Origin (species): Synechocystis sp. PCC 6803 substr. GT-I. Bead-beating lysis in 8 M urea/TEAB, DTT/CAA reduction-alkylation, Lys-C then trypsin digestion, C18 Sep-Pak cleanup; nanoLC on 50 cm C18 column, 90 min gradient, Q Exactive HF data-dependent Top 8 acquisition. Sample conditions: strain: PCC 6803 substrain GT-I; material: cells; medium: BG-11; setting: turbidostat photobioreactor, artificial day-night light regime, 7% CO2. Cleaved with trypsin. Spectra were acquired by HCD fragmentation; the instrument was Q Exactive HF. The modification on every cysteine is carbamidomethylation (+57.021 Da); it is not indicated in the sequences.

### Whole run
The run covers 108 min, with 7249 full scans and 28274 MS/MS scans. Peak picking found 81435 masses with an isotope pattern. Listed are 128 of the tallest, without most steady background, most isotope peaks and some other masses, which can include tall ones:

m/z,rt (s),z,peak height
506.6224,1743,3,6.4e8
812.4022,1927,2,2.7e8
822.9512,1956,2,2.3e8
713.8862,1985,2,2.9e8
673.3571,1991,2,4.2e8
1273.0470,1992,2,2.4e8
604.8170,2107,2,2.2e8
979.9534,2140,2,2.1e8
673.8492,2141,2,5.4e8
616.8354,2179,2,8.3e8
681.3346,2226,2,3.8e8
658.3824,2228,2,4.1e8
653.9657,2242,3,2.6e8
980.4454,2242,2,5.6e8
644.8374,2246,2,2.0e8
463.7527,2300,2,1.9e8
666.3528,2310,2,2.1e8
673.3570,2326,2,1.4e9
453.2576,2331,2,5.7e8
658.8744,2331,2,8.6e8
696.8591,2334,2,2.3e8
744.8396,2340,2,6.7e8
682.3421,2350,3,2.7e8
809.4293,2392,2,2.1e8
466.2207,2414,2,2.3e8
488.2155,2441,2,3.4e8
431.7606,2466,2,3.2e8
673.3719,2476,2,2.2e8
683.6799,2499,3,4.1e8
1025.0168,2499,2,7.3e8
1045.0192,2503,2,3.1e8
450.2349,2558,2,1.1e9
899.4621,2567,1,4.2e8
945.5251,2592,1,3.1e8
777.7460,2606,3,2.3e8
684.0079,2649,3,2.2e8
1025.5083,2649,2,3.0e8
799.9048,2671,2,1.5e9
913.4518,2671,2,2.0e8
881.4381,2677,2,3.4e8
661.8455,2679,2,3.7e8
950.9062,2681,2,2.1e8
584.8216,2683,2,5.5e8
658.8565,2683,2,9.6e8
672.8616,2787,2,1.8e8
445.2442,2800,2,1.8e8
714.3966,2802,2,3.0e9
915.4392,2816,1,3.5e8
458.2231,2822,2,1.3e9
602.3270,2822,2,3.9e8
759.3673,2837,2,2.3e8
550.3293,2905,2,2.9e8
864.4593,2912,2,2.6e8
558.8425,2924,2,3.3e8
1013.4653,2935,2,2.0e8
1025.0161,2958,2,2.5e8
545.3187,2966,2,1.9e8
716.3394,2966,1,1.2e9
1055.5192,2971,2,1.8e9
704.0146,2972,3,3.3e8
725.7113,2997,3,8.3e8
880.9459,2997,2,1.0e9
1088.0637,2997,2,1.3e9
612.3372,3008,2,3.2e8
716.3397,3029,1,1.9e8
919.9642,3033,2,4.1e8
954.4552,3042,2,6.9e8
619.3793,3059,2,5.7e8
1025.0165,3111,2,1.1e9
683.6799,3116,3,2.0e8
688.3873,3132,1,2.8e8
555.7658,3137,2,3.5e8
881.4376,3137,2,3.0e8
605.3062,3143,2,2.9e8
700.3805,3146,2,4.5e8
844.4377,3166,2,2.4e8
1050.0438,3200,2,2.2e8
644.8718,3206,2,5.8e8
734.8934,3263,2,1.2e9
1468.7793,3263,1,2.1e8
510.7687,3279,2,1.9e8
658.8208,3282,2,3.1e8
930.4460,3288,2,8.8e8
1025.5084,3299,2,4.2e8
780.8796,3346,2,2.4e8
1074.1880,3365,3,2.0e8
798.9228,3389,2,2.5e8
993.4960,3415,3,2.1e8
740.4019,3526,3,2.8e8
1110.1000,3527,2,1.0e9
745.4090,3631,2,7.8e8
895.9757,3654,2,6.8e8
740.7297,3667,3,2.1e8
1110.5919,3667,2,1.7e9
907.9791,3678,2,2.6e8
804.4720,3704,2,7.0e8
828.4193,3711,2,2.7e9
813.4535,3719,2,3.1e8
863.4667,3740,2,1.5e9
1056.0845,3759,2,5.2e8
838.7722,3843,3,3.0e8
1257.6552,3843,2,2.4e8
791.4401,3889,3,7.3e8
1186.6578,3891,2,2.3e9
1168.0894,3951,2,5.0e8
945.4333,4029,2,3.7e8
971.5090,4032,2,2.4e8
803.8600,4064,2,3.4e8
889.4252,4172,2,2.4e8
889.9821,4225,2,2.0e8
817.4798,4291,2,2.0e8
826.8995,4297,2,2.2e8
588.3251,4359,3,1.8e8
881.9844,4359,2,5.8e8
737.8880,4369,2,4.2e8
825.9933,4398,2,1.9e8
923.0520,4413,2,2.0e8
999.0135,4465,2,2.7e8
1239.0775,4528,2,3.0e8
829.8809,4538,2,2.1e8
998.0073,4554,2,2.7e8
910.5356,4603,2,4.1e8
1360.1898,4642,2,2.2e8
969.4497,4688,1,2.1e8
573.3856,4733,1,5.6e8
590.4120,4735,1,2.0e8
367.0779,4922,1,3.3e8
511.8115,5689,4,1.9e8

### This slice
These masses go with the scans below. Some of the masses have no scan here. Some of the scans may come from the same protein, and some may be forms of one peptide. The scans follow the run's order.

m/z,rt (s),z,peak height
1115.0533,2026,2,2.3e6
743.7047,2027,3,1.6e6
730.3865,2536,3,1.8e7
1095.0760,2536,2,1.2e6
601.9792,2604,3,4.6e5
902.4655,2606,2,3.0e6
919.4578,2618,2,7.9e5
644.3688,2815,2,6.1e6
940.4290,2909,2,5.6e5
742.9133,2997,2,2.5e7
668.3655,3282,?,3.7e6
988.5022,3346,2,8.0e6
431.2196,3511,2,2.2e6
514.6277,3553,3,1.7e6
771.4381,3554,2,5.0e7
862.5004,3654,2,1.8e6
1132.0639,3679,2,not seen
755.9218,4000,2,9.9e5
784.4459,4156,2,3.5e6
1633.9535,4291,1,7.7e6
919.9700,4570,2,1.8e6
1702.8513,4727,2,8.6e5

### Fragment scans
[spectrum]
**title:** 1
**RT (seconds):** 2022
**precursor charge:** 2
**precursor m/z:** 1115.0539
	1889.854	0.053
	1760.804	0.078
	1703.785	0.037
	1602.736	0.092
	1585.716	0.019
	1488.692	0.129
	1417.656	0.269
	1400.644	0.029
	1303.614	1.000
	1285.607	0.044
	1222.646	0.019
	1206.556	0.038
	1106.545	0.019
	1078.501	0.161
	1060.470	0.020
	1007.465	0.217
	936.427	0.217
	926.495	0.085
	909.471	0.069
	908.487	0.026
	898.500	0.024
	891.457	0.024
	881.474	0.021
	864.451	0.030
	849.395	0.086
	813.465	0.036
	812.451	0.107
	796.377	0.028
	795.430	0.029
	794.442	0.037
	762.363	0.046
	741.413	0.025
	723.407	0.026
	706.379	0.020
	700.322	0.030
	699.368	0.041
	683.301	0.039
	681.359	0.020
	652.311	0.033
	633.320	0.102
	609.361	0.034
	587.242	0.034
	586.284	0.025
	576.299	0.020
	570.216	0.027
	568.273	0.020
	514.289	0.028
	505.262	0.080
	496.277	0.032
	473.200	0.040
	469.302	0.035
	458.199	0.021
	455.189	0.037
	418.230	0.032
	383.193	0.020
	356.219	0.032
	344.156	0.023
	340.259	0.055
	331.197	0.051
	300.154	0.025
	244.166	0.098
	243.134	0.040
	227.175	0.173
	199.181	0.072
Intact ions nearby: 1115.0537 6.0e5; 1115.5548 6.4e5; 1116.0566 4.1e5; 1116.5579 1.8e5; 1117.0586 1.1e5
Explained peaks: 244.166: y2 +PK; 331.197: y3 +S; 418.230: y4 +S; 505.262: y5 +S; 576.299: y6 +A; 633.320: y7 +G; 762.363: y8 +E; 849.395: y9 +S; 936.427: y10 +S; 1007.465: y11 +A; 1078.501: y12 +A; 1206.556: y13 +Q; 1303.614: y14 +P; 652.311: y14 2+; 1417.656: y15 +N; 1488.692: y16 +A; 1602.736: y17 +N; 1703.785: y18 +T; 1760.804: y19 +G; 1889.854: y20 +E; 227.175: b2 +LL; 340.259: b3 +I; 469.302: b4 +E; 741.413: b7 +GTN; 812.451: b8 +A; 926.495: b9 +N; 1222.646: b12 +PQA; 1285.607: y14-H2O; 700.322: y15-H2O 2+; 1585.716: y17-NH3; 609.361: b6-H2O; 723.407: b7-H2O; 794.442: b8-H2O; 795.430: b8-NH3; 908.487: b9-H2O; 909.471: b9-NH3; 199.181: a2; 898.500: a9; 1106.545: parent-NH3 2+; 243.134: int IE; 300.154: int IEG; 344.156: int GTNA; 356.219: int LIE
Sequences that fit: {"LLIEGTNANPQAASSEGASSSPK": "99%"}
Source protein: Slr1702 protein (slr1702, P73200)

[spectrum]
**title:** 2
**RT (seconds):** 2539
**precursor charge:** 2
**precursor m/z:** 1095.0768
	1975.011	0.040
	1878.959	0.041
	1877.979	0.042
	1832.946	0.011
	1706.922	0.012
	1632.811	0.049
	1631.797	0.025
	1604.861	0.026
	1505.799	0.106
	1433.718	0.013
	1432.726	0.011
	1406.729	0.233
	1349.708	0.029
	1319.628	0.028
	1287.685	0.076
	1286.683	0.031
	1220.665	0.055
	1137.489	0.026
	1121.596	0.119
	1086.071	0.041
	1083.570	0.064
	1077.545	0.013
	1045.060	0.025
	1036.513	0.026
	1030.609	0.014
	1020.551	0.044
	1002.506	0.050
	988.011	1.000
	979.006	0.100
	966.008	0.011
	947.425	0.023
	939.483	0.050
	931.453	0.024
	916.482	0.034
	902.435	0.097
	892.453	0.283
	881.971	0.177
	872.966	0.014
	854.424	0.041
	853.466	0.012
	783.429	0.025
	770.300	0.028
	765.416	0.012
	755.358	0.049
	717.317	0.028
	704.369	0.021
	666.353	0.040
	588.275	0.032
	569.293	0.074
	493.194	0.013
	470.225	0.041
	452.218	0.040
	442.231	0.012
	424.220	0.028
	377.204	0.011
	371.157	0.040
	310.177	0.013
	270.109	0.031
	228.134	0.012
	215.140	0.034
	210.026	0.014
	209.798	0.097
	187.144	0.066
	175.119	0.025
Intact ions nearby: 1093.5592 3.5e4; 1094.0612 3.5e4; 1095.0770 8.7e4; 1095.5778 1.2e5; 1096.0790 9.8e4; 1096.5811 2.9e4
Explained peaks: 175.119: y1 +R; 666.353: y5; 892.453: y7 +PE; 1020.551: y8 +K; 1121.596: y9 +T; 1220.665: y10 +V; 1349.708: y11 +E; 1406.729: y12 +G; 1505.799: y13 +V; 1604.861: y14 +V; 853.466: y15 2+ +T; 881.971: y16 2+ +G; 1877.979: y17 +N(deam); 939.483: y17 2+; 1975.011: y18 +P; 988.011: y18 2+; 215.140: b2 +TL; 783.429: b8; 872.966: y16-H2O 2+; 979.006: y18-H2O 2+; 765.416: b8-H2O; 187.144: a2; 1086.071: parent-H2O 2+; 228.134: int IN; 270.109: int PN(deam)G; 371.157: int PN(deam)GT; 470.225: int PN(deam)GTV; 569.293: int PN(deam)GTVV
Sequences that fit: {"TLPN(deam)GTVVGEVTKPETINYR": "99%"}
Source protein: DNA-directed RNA polymerase subunit gamma (rpoC1, P74177)

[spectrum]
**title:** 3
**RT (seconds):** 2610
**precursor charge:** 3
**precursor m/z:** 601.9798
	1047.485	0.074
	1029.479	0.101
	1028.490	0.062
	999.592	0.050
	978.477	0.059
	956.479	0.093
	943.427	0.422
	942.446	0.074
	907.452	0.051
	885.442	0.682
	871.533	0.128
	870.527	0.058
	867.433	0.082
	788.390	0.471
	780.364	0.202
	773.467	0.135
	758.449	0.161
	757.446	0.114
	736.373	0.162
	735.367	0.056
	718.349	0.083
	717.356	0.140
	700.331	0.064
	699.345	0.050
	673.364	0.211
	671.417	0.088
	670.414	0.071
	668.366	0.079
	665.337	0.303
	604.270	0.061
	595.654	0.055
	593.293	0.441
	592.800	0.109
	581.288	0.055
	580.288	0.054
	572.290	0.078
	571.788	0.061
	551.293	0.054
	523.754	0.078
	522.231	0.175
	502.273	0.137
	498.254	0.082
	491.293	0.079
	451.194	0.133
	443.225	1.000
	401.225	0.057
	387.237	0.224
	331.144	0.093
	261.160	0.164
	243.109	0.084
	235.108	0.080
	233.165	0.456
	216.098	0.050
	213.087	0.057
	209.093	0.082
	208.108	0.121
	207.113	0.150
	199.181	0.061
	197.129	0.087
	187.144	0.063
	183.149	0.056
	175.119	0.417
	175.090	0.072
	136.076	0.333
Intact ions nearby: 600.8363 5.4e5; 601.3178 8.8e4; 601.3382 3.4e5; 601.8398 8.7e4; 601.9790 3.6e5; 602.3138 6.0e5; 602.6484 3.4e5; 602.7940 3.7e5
Explained peaks: 175.119: y1 +R; 673.364: y6; 788.390: y7 +N(deam); 885.442: y8 +P; 443.225: y8 2+; 956.479: y9 +A; 235.108: b2 +AY; 735.367: b7; 867.433: y8-H2O; 331.144: b3-H2O; 604.270: b6-H2O; 717.356: b7-H2O; 207.113: a2; 213.087: int PN(deam); 216.098: int NT; 136.076: imm(Y)
Sequences that fit: {"AYNTATLIAPN(deam)GQELAR": "90%"}
Source protein: Deaminated glutathione amidase (sll0601, P55175)

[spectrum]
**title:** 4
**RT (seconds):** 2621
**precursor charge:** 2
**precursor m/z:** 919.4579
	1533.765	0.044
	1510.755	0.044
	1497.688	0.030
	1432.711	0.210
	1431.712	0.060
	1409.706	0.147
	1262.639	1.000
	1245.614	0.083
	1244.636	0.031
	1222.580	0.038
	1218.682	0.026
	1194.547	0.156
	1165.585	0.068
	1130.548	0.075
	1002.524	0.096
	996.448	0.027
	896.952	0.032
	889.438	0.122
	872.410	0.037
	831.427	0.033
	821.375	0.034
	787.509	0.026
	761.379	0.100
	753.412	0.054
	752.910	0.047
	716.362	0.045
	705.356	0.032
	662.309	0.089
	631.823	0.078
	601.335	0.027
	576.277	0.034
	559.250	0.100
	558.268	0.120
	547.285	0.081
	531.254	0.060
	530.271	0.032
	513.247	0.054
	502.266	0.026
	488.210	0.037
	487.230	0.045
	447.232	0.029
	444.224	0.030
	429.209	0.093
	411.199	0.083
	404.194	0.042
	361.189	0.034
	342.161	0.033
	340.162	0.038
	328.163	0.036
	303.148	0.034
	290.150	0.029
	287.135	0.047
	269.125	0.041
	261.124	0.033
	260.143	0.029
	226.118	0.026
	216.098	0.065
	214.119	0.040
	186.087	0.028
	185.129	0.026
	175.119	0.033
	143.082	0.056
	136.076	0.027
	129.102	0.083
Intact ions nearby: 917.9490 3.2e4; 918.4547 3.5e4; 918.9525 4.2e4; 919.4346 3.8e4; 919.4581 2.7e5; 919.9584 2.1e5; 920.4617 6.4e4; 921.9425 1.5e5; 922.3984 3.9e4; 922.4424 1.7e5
Explained peaks: 547.285: y5; 662.309: y6 +D; 761.379: y7 +V; 889.438: y8 +Q; 1002.524: y9 +I; 1165.585: y10 +Y; 1262.639: y11 +P; 631.823: y11 2+; 1409.706: y12 +F; 705.356: y12 2+; 1510.755: y13 +T; 143.082: b2 +AA; 214.119: b3 +A; 328.163: b4 +N; 429.209: b5 +T; 576.277: b6 +F; 129.102: y1-H2O; 872.410: y8-NH3; 1244.636: y11-H2O; 1245.614: y11-NH3; 411.199: b5-H2O; 558.268: b6-H2O; 559.250: b6-NH3; 186.087: int AN; 216.098: int NT; 261.124: int PY; 269.125: int ANT-H2O; 287.135: int ANT; 502.266: int PYIQ; 601.335: int PYIQV; 716.362: int PYIQVD; 136.076: imm(Y)
Sequences that fit: {"AAANTFPYIQVDNNTAK": "99%"}
Source protein: Iron-sulfur cluster assembly SufBD family protein slr0074 (slr0074, Q55790)

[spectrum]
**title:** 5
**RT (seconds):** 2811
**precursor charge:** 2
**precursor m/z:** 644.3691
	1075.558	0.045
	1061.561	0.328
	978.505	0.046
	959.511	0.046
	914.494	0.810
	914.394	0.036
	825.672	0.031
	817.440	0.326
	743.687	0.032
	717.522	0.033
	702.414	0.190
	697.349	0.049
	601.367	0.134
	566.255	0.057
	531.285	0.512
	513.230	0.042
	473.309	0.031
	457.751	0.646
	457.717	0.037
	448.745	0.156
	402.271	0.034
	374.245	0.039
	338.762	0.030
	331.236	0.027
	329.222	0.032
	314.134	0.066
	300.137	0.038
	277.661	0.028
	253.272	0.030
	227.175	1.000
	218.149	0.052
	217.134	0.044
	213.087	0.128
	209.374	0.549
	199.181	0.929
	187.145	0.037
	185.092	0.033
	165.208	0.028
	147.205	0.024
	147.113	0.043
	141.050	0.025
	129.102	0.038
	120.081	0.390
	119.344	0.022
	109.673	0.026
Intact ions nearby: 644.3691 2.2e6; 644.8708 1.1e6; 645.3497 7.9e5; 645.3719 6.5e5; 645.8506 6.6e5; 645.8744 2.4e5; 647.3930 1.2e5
Explained peaks: 147.113: y1 +K; 218.149: y2 +A; 331.236: y3 +L; 402.271: y4 +A; 473.309: y5 +A; 601.367: y7 +GA; 702.414: y8 +T; 817.440: y9 +D; 914.494: y10 +P; 457.751: y10 2+; 1061.561: y11 +F; 531.285: y11 2+; 227.175: b2 +II; 374.245: b3 +F; 129.102: y1-H2O; 448.745: y10-H2O 2+; 199.181: a2; 185.092: int PD-CO; 213.087: int PD; 314.134: int PDT; 513.230: int PDTGAA; 120.081: imm(F)
Sequences that fit: {"IIFPDTGAAALAK": "99%"}
Source protein: Slr1702 protein (slr1702, P73200)

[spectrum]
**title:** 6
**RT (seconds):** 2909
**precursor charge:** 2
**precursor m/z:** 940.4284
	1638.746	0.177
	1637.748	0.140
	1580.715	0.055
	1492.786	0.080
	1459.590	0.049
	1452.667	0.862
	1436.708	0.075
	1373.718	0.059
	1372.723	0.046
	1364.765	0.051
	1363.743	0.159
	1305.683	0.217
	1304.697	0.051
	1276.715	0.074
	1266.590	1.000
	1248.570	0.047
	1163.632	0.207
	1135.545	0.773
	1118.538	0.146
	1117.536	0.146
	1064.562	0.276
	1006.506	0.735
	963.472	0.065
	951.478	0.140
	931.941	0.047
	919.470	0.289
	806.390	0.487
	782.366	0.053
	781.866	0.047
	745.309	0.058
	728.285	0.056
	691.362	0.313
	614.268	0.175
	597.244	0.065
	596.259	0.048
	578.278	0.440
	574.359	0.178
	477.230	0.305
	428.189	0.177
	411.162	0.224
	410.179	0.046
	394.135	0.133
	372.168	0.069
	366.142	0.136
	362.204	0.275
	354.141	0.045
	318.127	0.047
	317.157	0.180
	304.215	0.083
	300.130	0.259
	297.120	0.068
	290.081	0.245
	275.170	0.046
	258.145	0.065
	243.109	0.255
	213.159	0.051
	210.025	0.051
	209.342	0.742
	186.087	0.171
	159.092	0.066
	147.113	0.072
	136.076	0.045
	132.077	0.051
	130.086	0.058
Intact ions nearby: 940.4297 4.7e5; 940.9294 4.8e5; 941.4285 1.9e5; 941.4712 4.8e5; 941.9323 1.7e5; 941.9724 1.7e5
Explained peaks: 147.113: y1 +K; 275.170: y2 +Q; 362.204: y3 +S; 477.230: y4 +D; 578.278: y5 +T; 691.362: y6 +L; 806.390: y7 +D; 919.470: y8 +L; 1006.506: y9 +S; 1135.545: y10 +E; 1266.590: y11 +M; 1452.667: y12 +W; 1580.715: y13 +Q; 1637.748: y14 +G; 243.109: b3 +GGQ; 300.130: b4 +G; 428.189: b5 +Q; 614.268: b6 +W; 745.309: b7 +M; 130.086: y1-NH3; 258.145: y2-NH3; 1117.536: y10-H2O; 1248.570: y11-H2O; 781.866: y13-H2O 2+; 410.179: b5-H2O; 411.162: b5-NH3; 596.259: b6-H2O; 597.244: b6-NH3; 728.285: b7-NH3; 186.087: int GQ; 318.127: int WM; 372.168: int GQW; 159.092: imm(W); 782.366: y13-H2O 2+ 13C; 1118.538: y10-H2O 13C; 1638.746: y14 13C
Sequences that fit: {"GGQGQWMESLDLTDSQK": "99%"}
Source protein: Sll0858 protein (sll0858, P73742)

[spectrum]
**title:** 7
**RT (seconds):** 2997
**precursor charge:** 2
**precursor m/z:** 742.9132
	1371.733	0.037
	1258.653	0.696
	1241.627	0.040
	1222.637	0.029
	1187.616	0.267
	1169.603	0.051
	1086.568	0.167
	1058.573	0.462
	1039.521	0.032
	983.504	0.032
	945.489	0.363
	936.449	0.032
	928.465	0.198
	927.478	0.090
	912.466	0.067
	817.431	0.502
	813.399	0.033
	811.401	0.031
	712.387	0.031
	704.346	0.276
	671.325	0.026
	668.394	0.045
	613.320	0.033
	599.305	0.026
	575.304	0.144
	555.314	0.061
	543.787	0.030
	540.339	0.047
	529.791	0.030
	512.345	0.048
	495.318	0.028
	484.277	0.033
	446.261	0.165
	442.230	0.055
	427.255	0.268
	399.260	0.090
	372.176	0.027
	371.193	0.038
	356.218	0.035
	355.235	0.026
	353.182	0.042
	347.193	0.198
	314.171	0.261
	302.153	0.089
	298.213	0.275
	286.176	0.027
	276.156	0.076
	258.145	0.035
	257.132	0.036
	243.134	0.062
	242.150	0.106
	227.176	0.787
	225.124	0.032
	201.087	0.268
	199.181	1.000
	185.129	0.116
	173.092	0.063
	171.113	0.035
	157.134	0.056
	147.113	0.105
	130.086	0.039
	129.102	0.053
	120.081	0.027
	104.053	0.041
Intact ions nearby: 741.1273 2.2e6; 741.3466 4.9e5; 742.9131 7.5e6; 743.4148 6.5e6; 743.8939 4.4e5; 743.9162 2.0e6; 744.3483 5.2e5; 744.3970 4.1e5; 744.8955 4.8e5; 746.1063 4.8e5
Explained peaks: 147.113: y1 +K; 276.156: y2 +E; 347.193: y3 +A; 446.261: y4 +V; 575.304: y5 +E; 704.346: y6 +E; 817.431: y7 +L; 945.489: y8 +Q; 1058.573: y9 +L; 529.791: y9 2+; 1187.616: y10 +E; 1258.653: y11 +A; 1371.733: y12 +L; 227.176: b2 +LL; 298.213: b3 +A; 427.255: b4 +E; 540.339: b5 +L; 668.394: b6 +Q; 129.102: y1-H2O; 130.086: y1-NH3; 258.145: y2-H2O; 927.478: y8-H2O; 928.465: y8-NH3; 1169.603: y10-H2O; 1241.627: y11-NH3; 199.181: a2; 399.260: a4; 512.345: a5; 157.134: int LA-CO; 171.113: int VA; 173.092: int AE-CO; 185.129: int LA; 201.087: int AE; 225.124: int EL-H2O; 242.150: int LQ; 243.134: int EL; 314.171: int LAE; 353.182: int ELQ-H2O; 355.235: int LQL; 371.193: int ELQ; 372.176: int LEE; 442.230: int AELQ; 484.277: int ELQL
Sequences that fit: {"LLAELQLEEVAEK": "99%"}
Source protein: DNA-directed RNA polymerase subunit gamma (rpoC1, P74177)

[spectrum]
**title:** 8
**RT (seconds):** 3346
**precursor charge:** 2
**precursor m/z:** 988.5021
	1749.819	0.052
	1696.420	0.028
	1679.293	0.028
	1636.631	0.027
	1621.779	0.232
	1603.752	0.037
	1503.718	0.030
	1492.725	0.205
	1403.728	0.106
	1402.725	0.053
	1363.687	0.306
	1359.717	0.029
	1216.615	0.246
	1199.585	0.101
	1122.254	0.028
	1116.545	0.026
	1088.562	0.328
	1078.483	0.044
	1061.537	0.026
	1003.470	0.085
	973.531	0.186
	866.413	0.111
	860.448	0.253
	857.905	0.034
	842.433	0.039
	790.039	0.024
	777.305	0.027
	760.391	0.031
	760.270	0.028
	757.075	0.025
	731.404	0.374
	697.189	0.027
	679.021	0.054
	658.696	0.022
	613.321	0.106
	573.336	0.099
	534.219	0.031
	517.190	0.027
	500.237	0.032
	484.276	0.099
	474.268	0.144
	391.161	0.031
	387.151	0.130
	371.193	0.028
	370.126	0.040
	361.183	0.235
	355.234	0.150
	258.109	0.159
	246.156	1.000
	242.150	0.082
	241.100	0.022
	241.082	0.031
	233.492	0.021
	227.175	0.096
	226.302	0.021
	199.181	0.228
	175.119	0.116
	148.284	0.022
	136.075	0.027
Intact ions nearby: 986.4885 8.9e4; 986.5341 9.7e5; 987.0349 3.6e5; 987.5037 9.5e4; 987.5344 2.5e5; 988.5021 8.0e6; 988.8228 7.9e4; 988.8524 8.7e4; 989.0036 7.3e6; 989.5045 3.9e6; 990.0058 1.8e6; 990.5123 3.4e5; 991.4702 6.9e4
Explained peaks: none
Sequences that fit: unassigned

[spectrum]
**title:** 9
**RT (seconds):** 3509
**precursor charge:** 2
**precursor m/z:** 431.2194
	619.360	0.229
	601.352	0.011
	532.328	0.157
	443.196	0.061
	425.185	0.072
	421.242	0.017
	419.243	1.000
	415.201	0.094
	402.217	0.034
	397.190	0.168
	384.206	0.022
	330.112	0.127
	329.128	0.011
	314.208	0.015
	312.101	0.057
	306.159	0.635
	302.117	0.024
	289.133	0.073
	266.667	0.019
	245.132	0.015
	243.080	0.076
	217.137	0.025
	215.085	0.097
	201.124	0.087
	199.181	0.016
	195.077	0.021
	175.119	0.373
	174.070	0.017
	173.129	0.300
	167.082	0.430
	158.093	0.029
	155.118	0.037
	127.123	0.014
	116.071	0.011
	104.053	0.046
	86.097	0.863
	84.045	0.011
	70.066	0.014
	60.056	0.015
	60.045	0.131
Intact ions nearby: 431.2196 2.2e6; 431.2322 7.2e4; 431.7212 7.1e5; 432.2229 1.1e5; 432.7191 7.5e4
Explained peaks: 175.119: y1 +R; 306.159: y2 +M; 419.243: y3 +L; 532.328: y4 +L; 266.667: y4 2+; 619.360: y5 +S; 243.080: b2 +(pyro)-QM; 330.112: b3 +S; 443.196: b4 +L; 158.093: y1-NH3; 289.133: y2-NH3; 402.217: y3-NH3; 601.352: y5-H2O; 312.101: b3-H2O; 425.185: b4-H2O; 84.045: a1; 215.085: a2; 302.117: a3; 415.201: a4; 173.129: int SL-CO; 201.124: int SL; 217.137: int LM-CO; 245.132: int LM; 314.208: int SLL; 60.045: imm(S); 86.097: imm(L/I); 104.053: imm(M)
Sequences that fit: {"(pyro)-QMSLLMR": "99%"}
Source protein: ATP synthase subunit alpha (atpA, P27179)

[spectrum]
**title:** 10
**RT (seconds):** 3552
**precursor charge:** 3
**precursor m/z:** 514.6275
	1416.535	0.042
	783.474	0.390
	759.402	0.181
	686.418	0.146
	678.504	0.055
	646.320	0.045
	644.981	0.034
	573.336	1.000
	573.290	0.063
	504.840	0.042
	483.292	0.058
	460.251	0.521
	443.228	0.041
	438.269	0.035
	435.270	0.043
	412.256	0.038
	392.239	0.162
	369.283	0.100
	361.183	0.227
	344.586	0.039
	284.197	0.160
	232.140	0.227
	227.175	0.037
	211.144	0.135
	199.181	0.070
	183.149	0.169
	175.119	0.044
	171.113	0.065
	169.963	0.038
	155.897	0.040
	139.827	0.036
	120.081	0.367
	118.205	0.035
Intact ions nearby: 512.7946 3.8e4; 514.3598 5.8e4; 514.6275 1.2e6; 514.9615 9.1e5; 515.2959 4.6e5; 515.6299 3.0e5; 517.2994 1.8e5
Explained peaks: 175.119: y1 +R; 232.140: y2 +G; 361.183: y3 +E; 460.251: y4 +V; 573.336: y5 +L; 686.418: y6 +I; 783.474: y7 +P; 392.239: y7 2+; 171.113: b2 +LG; 284.197: b3 +I; 412.256: b4 +Q; 483.292: b5 +A; 759.402: b7 +FE; 443.228: y4-NH3; 183.149: int PI-CO; 199.181: int IL-CO; 211.144: int PI; 227.175: int IL; 120.081: imm(F)
Sequences that fit: {"LGIQAFEPILVEGR": "99%"}
Source protein: DNA-directed RNA polymerase subunit gamma (rpoC1, P74177)

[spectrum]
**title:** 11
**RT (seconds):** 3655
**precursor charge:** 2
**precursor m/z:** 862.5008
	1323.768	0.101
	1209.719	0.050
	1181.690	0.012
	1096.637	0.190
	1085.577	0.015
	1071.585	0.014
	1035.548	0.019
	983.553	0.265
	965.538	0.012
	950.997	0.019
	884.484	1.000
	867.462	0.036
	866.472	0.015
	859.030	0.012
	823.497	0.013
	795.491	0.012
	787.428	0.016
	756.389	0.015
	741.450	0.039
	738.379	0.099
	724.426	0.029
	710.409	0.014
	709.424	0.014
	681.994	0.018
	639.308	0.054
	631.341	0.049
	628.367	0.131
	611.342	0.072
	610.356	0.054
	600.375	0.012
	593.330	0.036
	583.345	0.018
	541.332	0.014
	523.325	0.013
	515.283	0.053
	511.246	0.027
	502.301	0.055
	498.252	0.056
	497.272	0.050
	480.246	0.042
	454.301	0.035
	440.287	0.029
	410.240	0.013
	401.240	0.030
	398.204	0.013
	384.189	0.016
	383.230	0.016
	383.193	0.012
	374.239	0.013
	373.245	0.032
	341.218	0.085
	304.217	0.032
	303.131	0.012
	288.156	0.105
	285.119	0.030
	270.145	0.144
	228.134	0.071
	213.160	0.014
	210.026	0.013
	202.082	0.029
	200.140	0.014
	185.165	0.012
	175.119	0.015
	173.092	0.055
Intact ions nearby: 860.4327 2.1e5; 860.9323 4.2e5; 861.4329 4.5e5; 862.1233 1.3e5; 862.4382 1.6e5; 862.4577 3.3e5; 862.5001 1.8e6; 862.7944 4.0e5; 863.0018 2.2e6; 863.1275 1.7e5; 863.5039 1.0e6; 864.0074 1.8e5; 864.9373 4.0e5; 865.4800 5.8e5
Explained peaks: 374.239: y3 +QVK; 502.301: y4 +Q; 631.341: y5 +E; 787.428: y7 +GV; 884.484: y8 +P; 983.553: y9 +V; 1096.637: y10 +L; 1209.719: y11 +L; 1323.768: y12 +N; 288.156: b3 +SSL; 401.240: b4 +I; 515.283: b5 +N; 628.367: b6 +L; 741.450: b7 +L; 866.472: y8-H2O; 867.462: y8-NH3; 965.538: y9-H2O; 710.409: y13-NH3 2+; 270.145: b3-H2O; 383.230: b4-H2O; 497.272: b5-H2O; 498.252: b5-NH3; 610.356: b6-H2O; 611.342: b6-NH3; 724.426: b7-NH3; 823.497: b8-NH3; 373.245: a4; 600.375: a6; 185.165: int LV-CO; 200.140: int IN-CO; 213.160: int LV; 228.134: int IN; 341.218: int LIN; 383.193: int PGVE; 440.287: int NLLV; 454.301: int LINL; 639.308: int PGVEQQ
Sequences that fit: {"SSLINLLVPGVEQQVK": "99%"}
Source protein: Small ribosomal subunit biogenesis GTPase RsgA (rsgA, P52640)

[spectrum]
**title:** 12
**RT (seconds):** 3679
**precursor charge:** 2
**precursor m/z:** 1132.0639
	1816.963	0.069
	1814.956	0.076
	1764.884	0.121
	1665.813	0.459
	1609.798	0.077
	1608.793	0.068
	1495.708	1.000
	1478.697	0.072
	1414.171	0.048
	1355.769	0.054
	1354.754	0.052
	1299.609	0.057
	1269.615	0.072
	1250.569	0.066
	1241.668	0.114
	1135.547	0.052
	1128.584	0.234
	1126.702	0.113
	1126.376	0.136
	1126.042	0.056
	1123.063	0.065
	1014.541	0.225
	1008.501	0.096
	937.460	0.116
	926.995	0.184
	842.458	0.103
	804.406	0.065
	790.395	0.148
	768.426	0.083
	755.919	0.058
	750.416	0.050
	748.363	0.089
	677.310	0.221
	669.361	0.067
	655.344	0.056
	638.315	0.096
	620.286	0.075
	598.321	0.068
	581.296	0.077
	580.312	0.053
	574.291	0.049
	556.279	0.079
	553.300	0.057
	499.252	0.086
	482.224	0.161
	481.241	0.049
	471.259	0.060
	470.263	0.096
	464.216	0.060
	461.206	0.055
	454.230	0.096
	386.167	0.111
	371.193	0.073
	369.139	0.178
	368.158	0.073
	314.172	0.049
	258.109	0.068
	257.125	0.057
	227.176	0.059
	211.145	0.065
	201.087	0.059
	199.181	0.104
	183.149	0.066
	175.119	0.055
Explained peaks: 620.286: y5; 677.310: y6 +G; 790.395: y7 +L; 937.460: y8 +F; 1008.501: y9 +A; 1269.615: y11 +NF; 1495.708: y13 +PE; 748.363: y13 2+; 1608.793: y14 +L; 1665.813: y15 +G; 1764.884: y16 +V; 257.125: b3 +QGA; 386.167: b4 +E; 499.252: b5 +L; 598.321: b6 +V; 655.344: b7 +G; 768.426: b8 +L; 368.158: b4-H2O; 369.139: b4-NH3; 481.241: b5-H2O; 482.224: b5-NH3; 580.312: b6-H2O; 581.296: b6-NH3; 638.315: b7-NH3; 750.416: b8-H2O; 471.259: a5; 1123.063: parent-H2O 2+; 183.149: int LP-CO; 201.087: int AE; 211.145: int LP; 258.109: int GAE; 314.172: int AEL; 371.193: int GAEL; 454.230: int LPEN; 1609.798: y14 13C
Sequences that fit: {"QGAELVGLPENFAFLGNETEK": "99%"}
Source protein: Deaminated glutathione amidase (sll0601, P55175)

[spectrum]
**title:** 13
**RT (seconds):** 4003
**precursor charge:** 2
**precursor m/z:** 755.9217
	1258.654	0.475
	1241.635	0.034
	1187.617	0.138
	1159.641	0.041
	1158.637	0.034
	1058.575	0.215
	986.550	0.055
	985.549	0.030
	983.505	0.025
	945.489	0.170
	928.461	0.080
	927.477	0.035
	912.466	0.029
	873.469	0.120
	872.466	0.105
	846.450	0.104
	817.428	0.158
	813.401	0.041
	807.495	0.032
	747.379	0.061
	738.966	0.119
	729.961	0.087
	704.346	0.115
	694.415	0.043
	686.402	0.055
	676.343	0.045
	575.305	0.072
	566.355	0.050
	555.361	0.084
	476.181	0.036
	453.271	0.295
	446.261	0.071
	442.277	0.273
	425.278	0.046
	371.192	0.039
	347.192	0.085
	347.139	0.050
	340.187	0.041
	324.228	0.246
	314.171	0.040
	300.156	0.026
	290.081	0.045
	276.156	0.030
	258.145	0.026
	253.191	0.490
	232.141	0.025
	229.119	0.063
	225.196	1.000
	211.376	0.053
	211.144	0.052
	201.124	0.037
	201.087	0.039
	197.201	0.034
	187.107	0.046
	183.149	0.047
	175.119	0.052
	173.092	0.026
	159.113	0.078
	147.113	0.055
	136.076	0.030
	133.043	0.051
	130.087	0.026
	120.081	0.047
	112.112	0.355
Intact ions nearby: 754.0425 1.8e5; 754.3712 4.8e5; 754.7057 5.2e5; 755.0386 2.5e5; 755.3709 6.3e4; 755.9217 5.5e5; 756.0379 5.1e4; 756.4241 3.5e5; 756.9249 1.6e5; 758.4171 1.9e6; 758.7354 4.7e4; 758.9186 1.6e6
Relative to scan 7, the neutral mass is about 26.02 Da heavier. Recurring here: scan 7's y4, y5, y6, y7, y8, y9, y10 and y11. Moved by the same mass: that scan's b2 to 253.191, b3 to 324.228, b4 to 453.271, b5 to 566.355, b6 to 694.415.
Explained peaks: 147.113: y1 +K; 276.156: y2 +E; 347.192: y3 +A; 446.261: y4 +V; 575.305: y5 +E; 704.346: y6 +E; 817.428: y7 +L; 945.489: y8 +Q; 1058.575: y9 +L; 1187.617: y10 +E; 1258.654: y11 +A; 253.191: b2 +(+26)-LL; 324.228: b3 +A; 453.271: b4 +E; 566.355: b5 +L; 694.415: b6 +Q; 807.495: b7 +L; 130.087: y1-NH3; 258.145: y2-H2O; 927.477: y8-H2O; 928.461: y8-NH3; 1241.635: y11-NH3; 112.112: a1; 225.196: a2; 425.278: a4; 173.092: int AE-CO; 201.087: int AE; 201.124: int EV-CO; 229.119: int EV; 300.156: int EVA; 314.171: int LAE; 371.192: int ELQ
Sequences that fit: {"(+26)-LLAELQLEEVAEK": "80%"}
Source protein: DNA-directed RNA polymerase subunit gamma (rpoC1, P74177), if the peptide is right

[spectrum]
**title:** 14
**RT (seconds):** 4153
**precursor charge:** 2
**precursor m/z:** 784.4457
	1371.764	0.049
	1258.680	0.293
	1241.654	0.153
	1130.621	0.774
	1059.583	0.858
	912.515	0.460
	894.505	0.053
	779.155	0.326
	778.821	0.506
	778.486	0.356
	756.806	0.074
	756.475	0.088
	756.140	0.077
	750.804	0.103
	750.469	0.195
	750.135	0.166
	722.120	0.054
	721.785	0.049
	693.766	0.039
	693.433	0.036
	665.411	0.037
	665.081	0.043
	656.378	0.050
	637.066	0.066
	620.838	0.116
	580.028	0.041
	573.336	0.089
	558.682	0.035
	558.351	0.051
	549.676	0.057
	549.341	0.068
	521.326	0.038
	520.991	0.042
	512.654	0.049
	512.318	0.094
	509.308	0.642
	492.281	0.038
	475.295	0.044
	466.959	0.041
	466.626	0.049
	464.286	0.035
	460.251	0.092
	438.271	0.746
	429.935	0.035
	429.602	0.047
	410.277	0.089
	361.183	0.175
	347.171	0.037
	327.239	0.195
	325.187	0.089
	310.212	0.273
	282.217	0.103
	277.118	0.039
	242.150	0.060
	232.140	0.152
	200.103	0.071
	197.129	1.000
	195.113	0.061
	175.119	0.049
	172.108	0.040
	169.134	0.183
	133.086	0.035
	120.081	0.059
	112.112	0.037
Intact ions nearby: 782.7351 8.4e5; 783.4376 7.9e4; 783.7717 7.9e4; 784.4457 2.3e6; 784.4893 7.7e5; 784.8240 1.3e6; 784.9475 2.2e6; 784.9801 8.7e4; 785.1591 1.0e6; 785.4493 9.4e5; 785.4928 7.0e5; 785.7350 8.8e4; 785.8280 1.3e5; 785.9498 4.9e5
Compared with scan 10, this peptide measures about 26.02 Da heavier. Shared peaks include that scan's y1, y2, y3, y4 and y5. Moved by the same mass: scan 10's b2 to 197.129, b3 to 310.212, b4 to 438.271, b5 to 509.308.
Explained peaks: 175.119: y1 +R; 232.140: y2 +G; 361.183: y3 +E; 460.251: y4 +V; 573.336: y5 +L; 912.515: y8 +EPI; 1059.583: y9 +F; 1130.621: y10 +A; 1258.680: y11 +Q; 1371.764: y12 +I; 197.129: b2 +(+26)-LG; 310.212: b3 +I; 438.271: b4 +Q; 509.308: b5 +A; 656.378: b6 +F; 894.505: y8-H2O; 1241.654: y11-NH3; 620.838: y11-H2O 2+; 492.281: b5-NH3; 112.112: a1; 169.134: a2; 282.217: a3; 410.277: a4; 172.108: int QA-CO; 200.103: int QA; 242.150: int IQ; 277.118: int FE; 347.171: int QAF; 120.081: imm(F)
Sequences that fit: {"(+26)-LGIQAFEPILVEGR": "90%"}
Source protein: DNA-directed RNA polymerase subunit gamma (rpoC1, P74177)

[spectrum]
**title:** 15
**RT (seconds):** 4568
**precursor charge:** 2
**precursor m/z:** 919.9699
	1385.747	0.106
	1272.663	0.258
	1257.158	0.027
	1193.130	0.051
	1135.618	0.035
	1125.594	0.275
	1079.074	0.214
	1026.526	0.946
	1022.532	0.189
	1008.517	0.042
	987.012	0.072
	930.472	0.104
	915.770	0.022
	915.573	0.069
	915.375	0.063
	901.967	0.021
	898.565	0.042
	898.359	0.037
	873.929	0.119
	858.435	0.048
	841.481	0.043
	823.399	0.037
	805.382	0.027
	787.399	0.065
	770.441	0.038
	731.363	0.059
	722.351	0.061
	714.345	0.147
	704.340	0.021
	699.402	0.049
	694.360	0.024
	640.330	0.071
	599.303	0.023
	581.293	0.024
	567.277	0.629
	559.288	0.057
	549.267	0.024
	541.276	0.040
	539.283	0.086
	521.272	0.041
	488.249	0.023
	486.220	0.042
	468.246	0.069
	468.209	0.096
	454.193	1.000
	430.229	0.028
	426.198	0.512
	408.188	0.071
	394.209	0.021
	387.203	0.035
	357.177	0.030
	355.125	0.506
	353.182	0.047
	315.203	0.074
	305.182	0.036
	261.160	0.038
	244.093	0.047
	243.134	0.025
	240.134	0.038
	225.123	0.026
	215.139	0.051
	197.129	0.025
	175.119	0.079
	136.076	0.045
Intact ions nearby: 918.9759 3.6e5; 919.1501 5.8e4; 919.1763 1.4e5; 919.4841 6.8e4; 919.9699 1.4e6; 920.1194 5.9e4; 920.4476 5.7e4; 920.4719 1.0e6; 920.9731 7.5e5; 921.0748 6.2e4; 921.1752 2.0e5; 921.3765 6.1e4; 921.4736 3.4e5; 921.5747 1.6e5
Explained peaks: 305.182: y3 +TGK; 468.246: y4 +Y; 539.283: y5 +A; 640.330: y6 +T; 787.399: y7 +F; 858.435: y8 +A; 1026.526: y10 +PA; 1125.594: y11 +V; 1272.663: y12 +F; 1385.747: y13 +L; 355.125: b4; 454.193: b5 +V; 567.277: b6 +L; 714.345: b7 +F; 521.272: y5-H2O; 1008.517: y10-H2O; 549.267: b6-H2O; 426.198: a5; 197.129: int VP; 240.134: int PAA; 244.093: int GAD; 261.160: int LF; 387.203: int PAAF; 488.249: int PAAFT; 559.288: int PAAFTA; 136.076: imm(Y)
Sequences that fit: {"(pyro)-QGADVLFVPAAFTAYTGK": "99%"}
Source protein: Deaminated glutathione amidase (sll0601, P55175)

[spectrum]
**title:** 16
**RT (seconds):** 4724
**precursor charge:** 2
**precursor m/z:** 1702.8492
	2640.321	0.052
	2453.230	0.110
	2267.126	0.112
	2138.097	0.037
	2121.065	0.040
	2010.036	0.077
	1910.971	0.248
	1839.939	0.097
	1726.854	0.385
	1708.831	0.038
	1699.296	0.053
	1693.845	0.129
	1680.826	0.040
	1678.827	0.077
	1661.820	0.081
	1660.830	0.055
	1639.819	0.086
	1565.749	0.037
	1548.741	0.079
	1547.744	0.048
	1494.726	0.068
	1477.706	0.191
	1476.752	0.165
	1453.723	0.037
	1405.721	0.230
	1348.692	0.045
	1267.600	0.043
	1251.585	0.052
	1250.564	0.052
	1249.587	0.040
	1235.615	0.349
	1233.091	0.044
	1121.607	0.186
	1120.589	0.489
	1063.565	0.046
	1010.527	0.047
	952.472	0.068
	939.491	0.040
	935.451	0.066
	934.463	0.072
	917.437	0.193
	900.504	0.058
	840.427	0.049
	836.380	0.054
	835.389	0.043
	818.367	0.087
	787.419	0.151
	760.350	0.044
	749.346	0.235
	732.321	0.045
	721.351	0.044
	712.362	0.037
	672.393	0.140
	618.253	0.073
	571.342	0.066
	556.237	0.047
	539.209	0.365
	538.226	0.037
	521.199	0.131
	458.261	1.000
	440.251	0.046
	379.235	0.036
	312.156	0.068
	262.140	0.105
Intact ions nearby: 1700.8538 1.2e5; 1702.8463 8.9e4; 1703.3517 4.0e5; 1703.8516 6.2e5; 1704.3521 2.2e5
Explained peaks: 262.140: y2 +DK; 458.261: y4 +PV; 571.342: y5 +I; 672.393: y6 +T; 787.419: y7 +D; 900.504: y8 +I; 1063.565: y9 +Y; 1120.589: y10 +G; 1235.615: y11 +N(deam); 1348.692: y12 +L; 1405.721: y13 +G; 1476.752: y14 +A; 1639.819: y15 +Y; 1726.854: y16 +S; 1839.939: y17 +I; 1910.971: y18 +A; 2010.036: y19 +V; 2138.097: y20 +Q; 2267.126: y21 +E; 2453.230: y22 +W; 556.237: b5; 952.472: b9; 1267.600: b11 +WE; 1494.726: b13 +QV; 1565.749: b14 +A; 1678.827: b15 +I; 440.251: y4-H2O; 1708.831: y16-H2O; 2121.065: y20-NH3; 538.226: b5-H2O; 539.209: b5-NH3; 749.346: b7-NH3; 835.389: b8-H2O; 836.380: b8-NH3; 934.463: b9-H2O; 935.451: b9-NH3; 1249.587: b11-H2O; 1250.564: b11-NH3; 1477.706: b13-NH3; 1547.744: b14-H2O; 1548.741: b14-NH3; 1660.830: b15-H2O; 1661.820: b15-NH3; 1693.845: parent-H2O 2+; 312.156: int PVD; 712.362: int PLSVWE
Sequences that fit: {"QPENSPLSVWEQVAISYAGLN(deam)GYIDTIPVDK": "99%"}
Source protein: ATP synthase subunit alpha (atpA, P27179)

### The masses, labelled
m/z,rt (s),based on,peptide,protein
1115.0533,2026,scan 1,LLIEGTNANPQAASSEGASSSPK,Slr1702 protein (P73200)
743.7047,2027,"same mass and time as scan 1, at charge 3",LLIEGTNANPQAASSEGASSSPK,Slr1702 protein (P73200)
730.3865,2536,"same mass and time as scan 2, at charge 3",TLPN(deam)GTVVGEVTKPETINYR,rpoC1
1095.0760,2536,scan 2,TLPN(deam)GTVVGEVTKPETINYR,rpoC1
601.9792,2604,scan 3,AYNTATLIAPN(deam)GQELAR,sll0601
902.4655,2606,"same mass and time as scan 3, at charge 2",AYNTATLIAPN(deam)GQELAR,sll0601
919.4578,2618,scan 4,AAANTFPYIQVDNNTAK,slr0074
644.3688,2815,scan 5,IIFPDTGAAALAK,Slr1702 protein (P73200)
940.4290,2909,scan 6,GGQGQWMESLDLTDSQK,Sll0858 protein (P73742)
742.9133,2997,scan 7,LLAELQLEEVAEK,rpoC1
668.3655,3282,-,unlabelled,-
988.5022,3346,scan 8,unlabelled,-
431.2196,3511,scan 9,(pyro)-QMSLLMR,atpA
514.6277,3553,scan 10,LGIQAFEPILVEGR,rpoC1
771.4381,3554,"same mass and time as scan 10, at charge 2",LGIQAFEPILVEGR,rpoC1
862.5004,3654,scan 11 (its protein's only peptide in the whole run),SSLINLLVPGVEQQVK,rsgA (rests on one peptide)
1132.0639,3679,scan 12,QGAELVGLPENFAFLGNETEK,sll0601
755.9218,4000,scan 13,(+26)-LLAELQLEEVAEK (uncertain),"rpoC1, if the peptide is right"
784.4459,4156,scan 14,(+26)-LGIQAFEPILVEGR,rpoC1
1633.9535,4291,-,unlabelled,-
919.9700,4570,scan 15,(pyro)-QGADVLFVPAAFTAYTGK,sll0601
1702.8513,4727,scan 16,QPENSPLSVWEQVAISYAGLN(deam)GYIDTIPVDK,atpA

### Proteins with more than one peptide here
- Scans 1 and 5: 2 peptides of Slr1702 protein (slr1702, P73200). These scans cover residues 64-76 and 212-234 of its 251 residues.
- Scans 2, 7, 10 and 14: 3 peptides of DNA-directed RNA polymerase subunit gamma (rpoC1, P74177). These scans cover residues 29-48, 196-208 and 439-452 of its 626 residues. Scan 13 may belong here too.
- Scans 3, 12 and 15: 3 peptides of Deaminated glutathione amidase (sll0601, P55175). These scans cover residues 34-54, 96-112 and 173-190 of its 272 residues.
- Scans 9 and 16: 2 peptides of ATP synthase subunit alpha (atpA, P27179). These scans cover residues 273-279 and 423-453 of its 503 residues.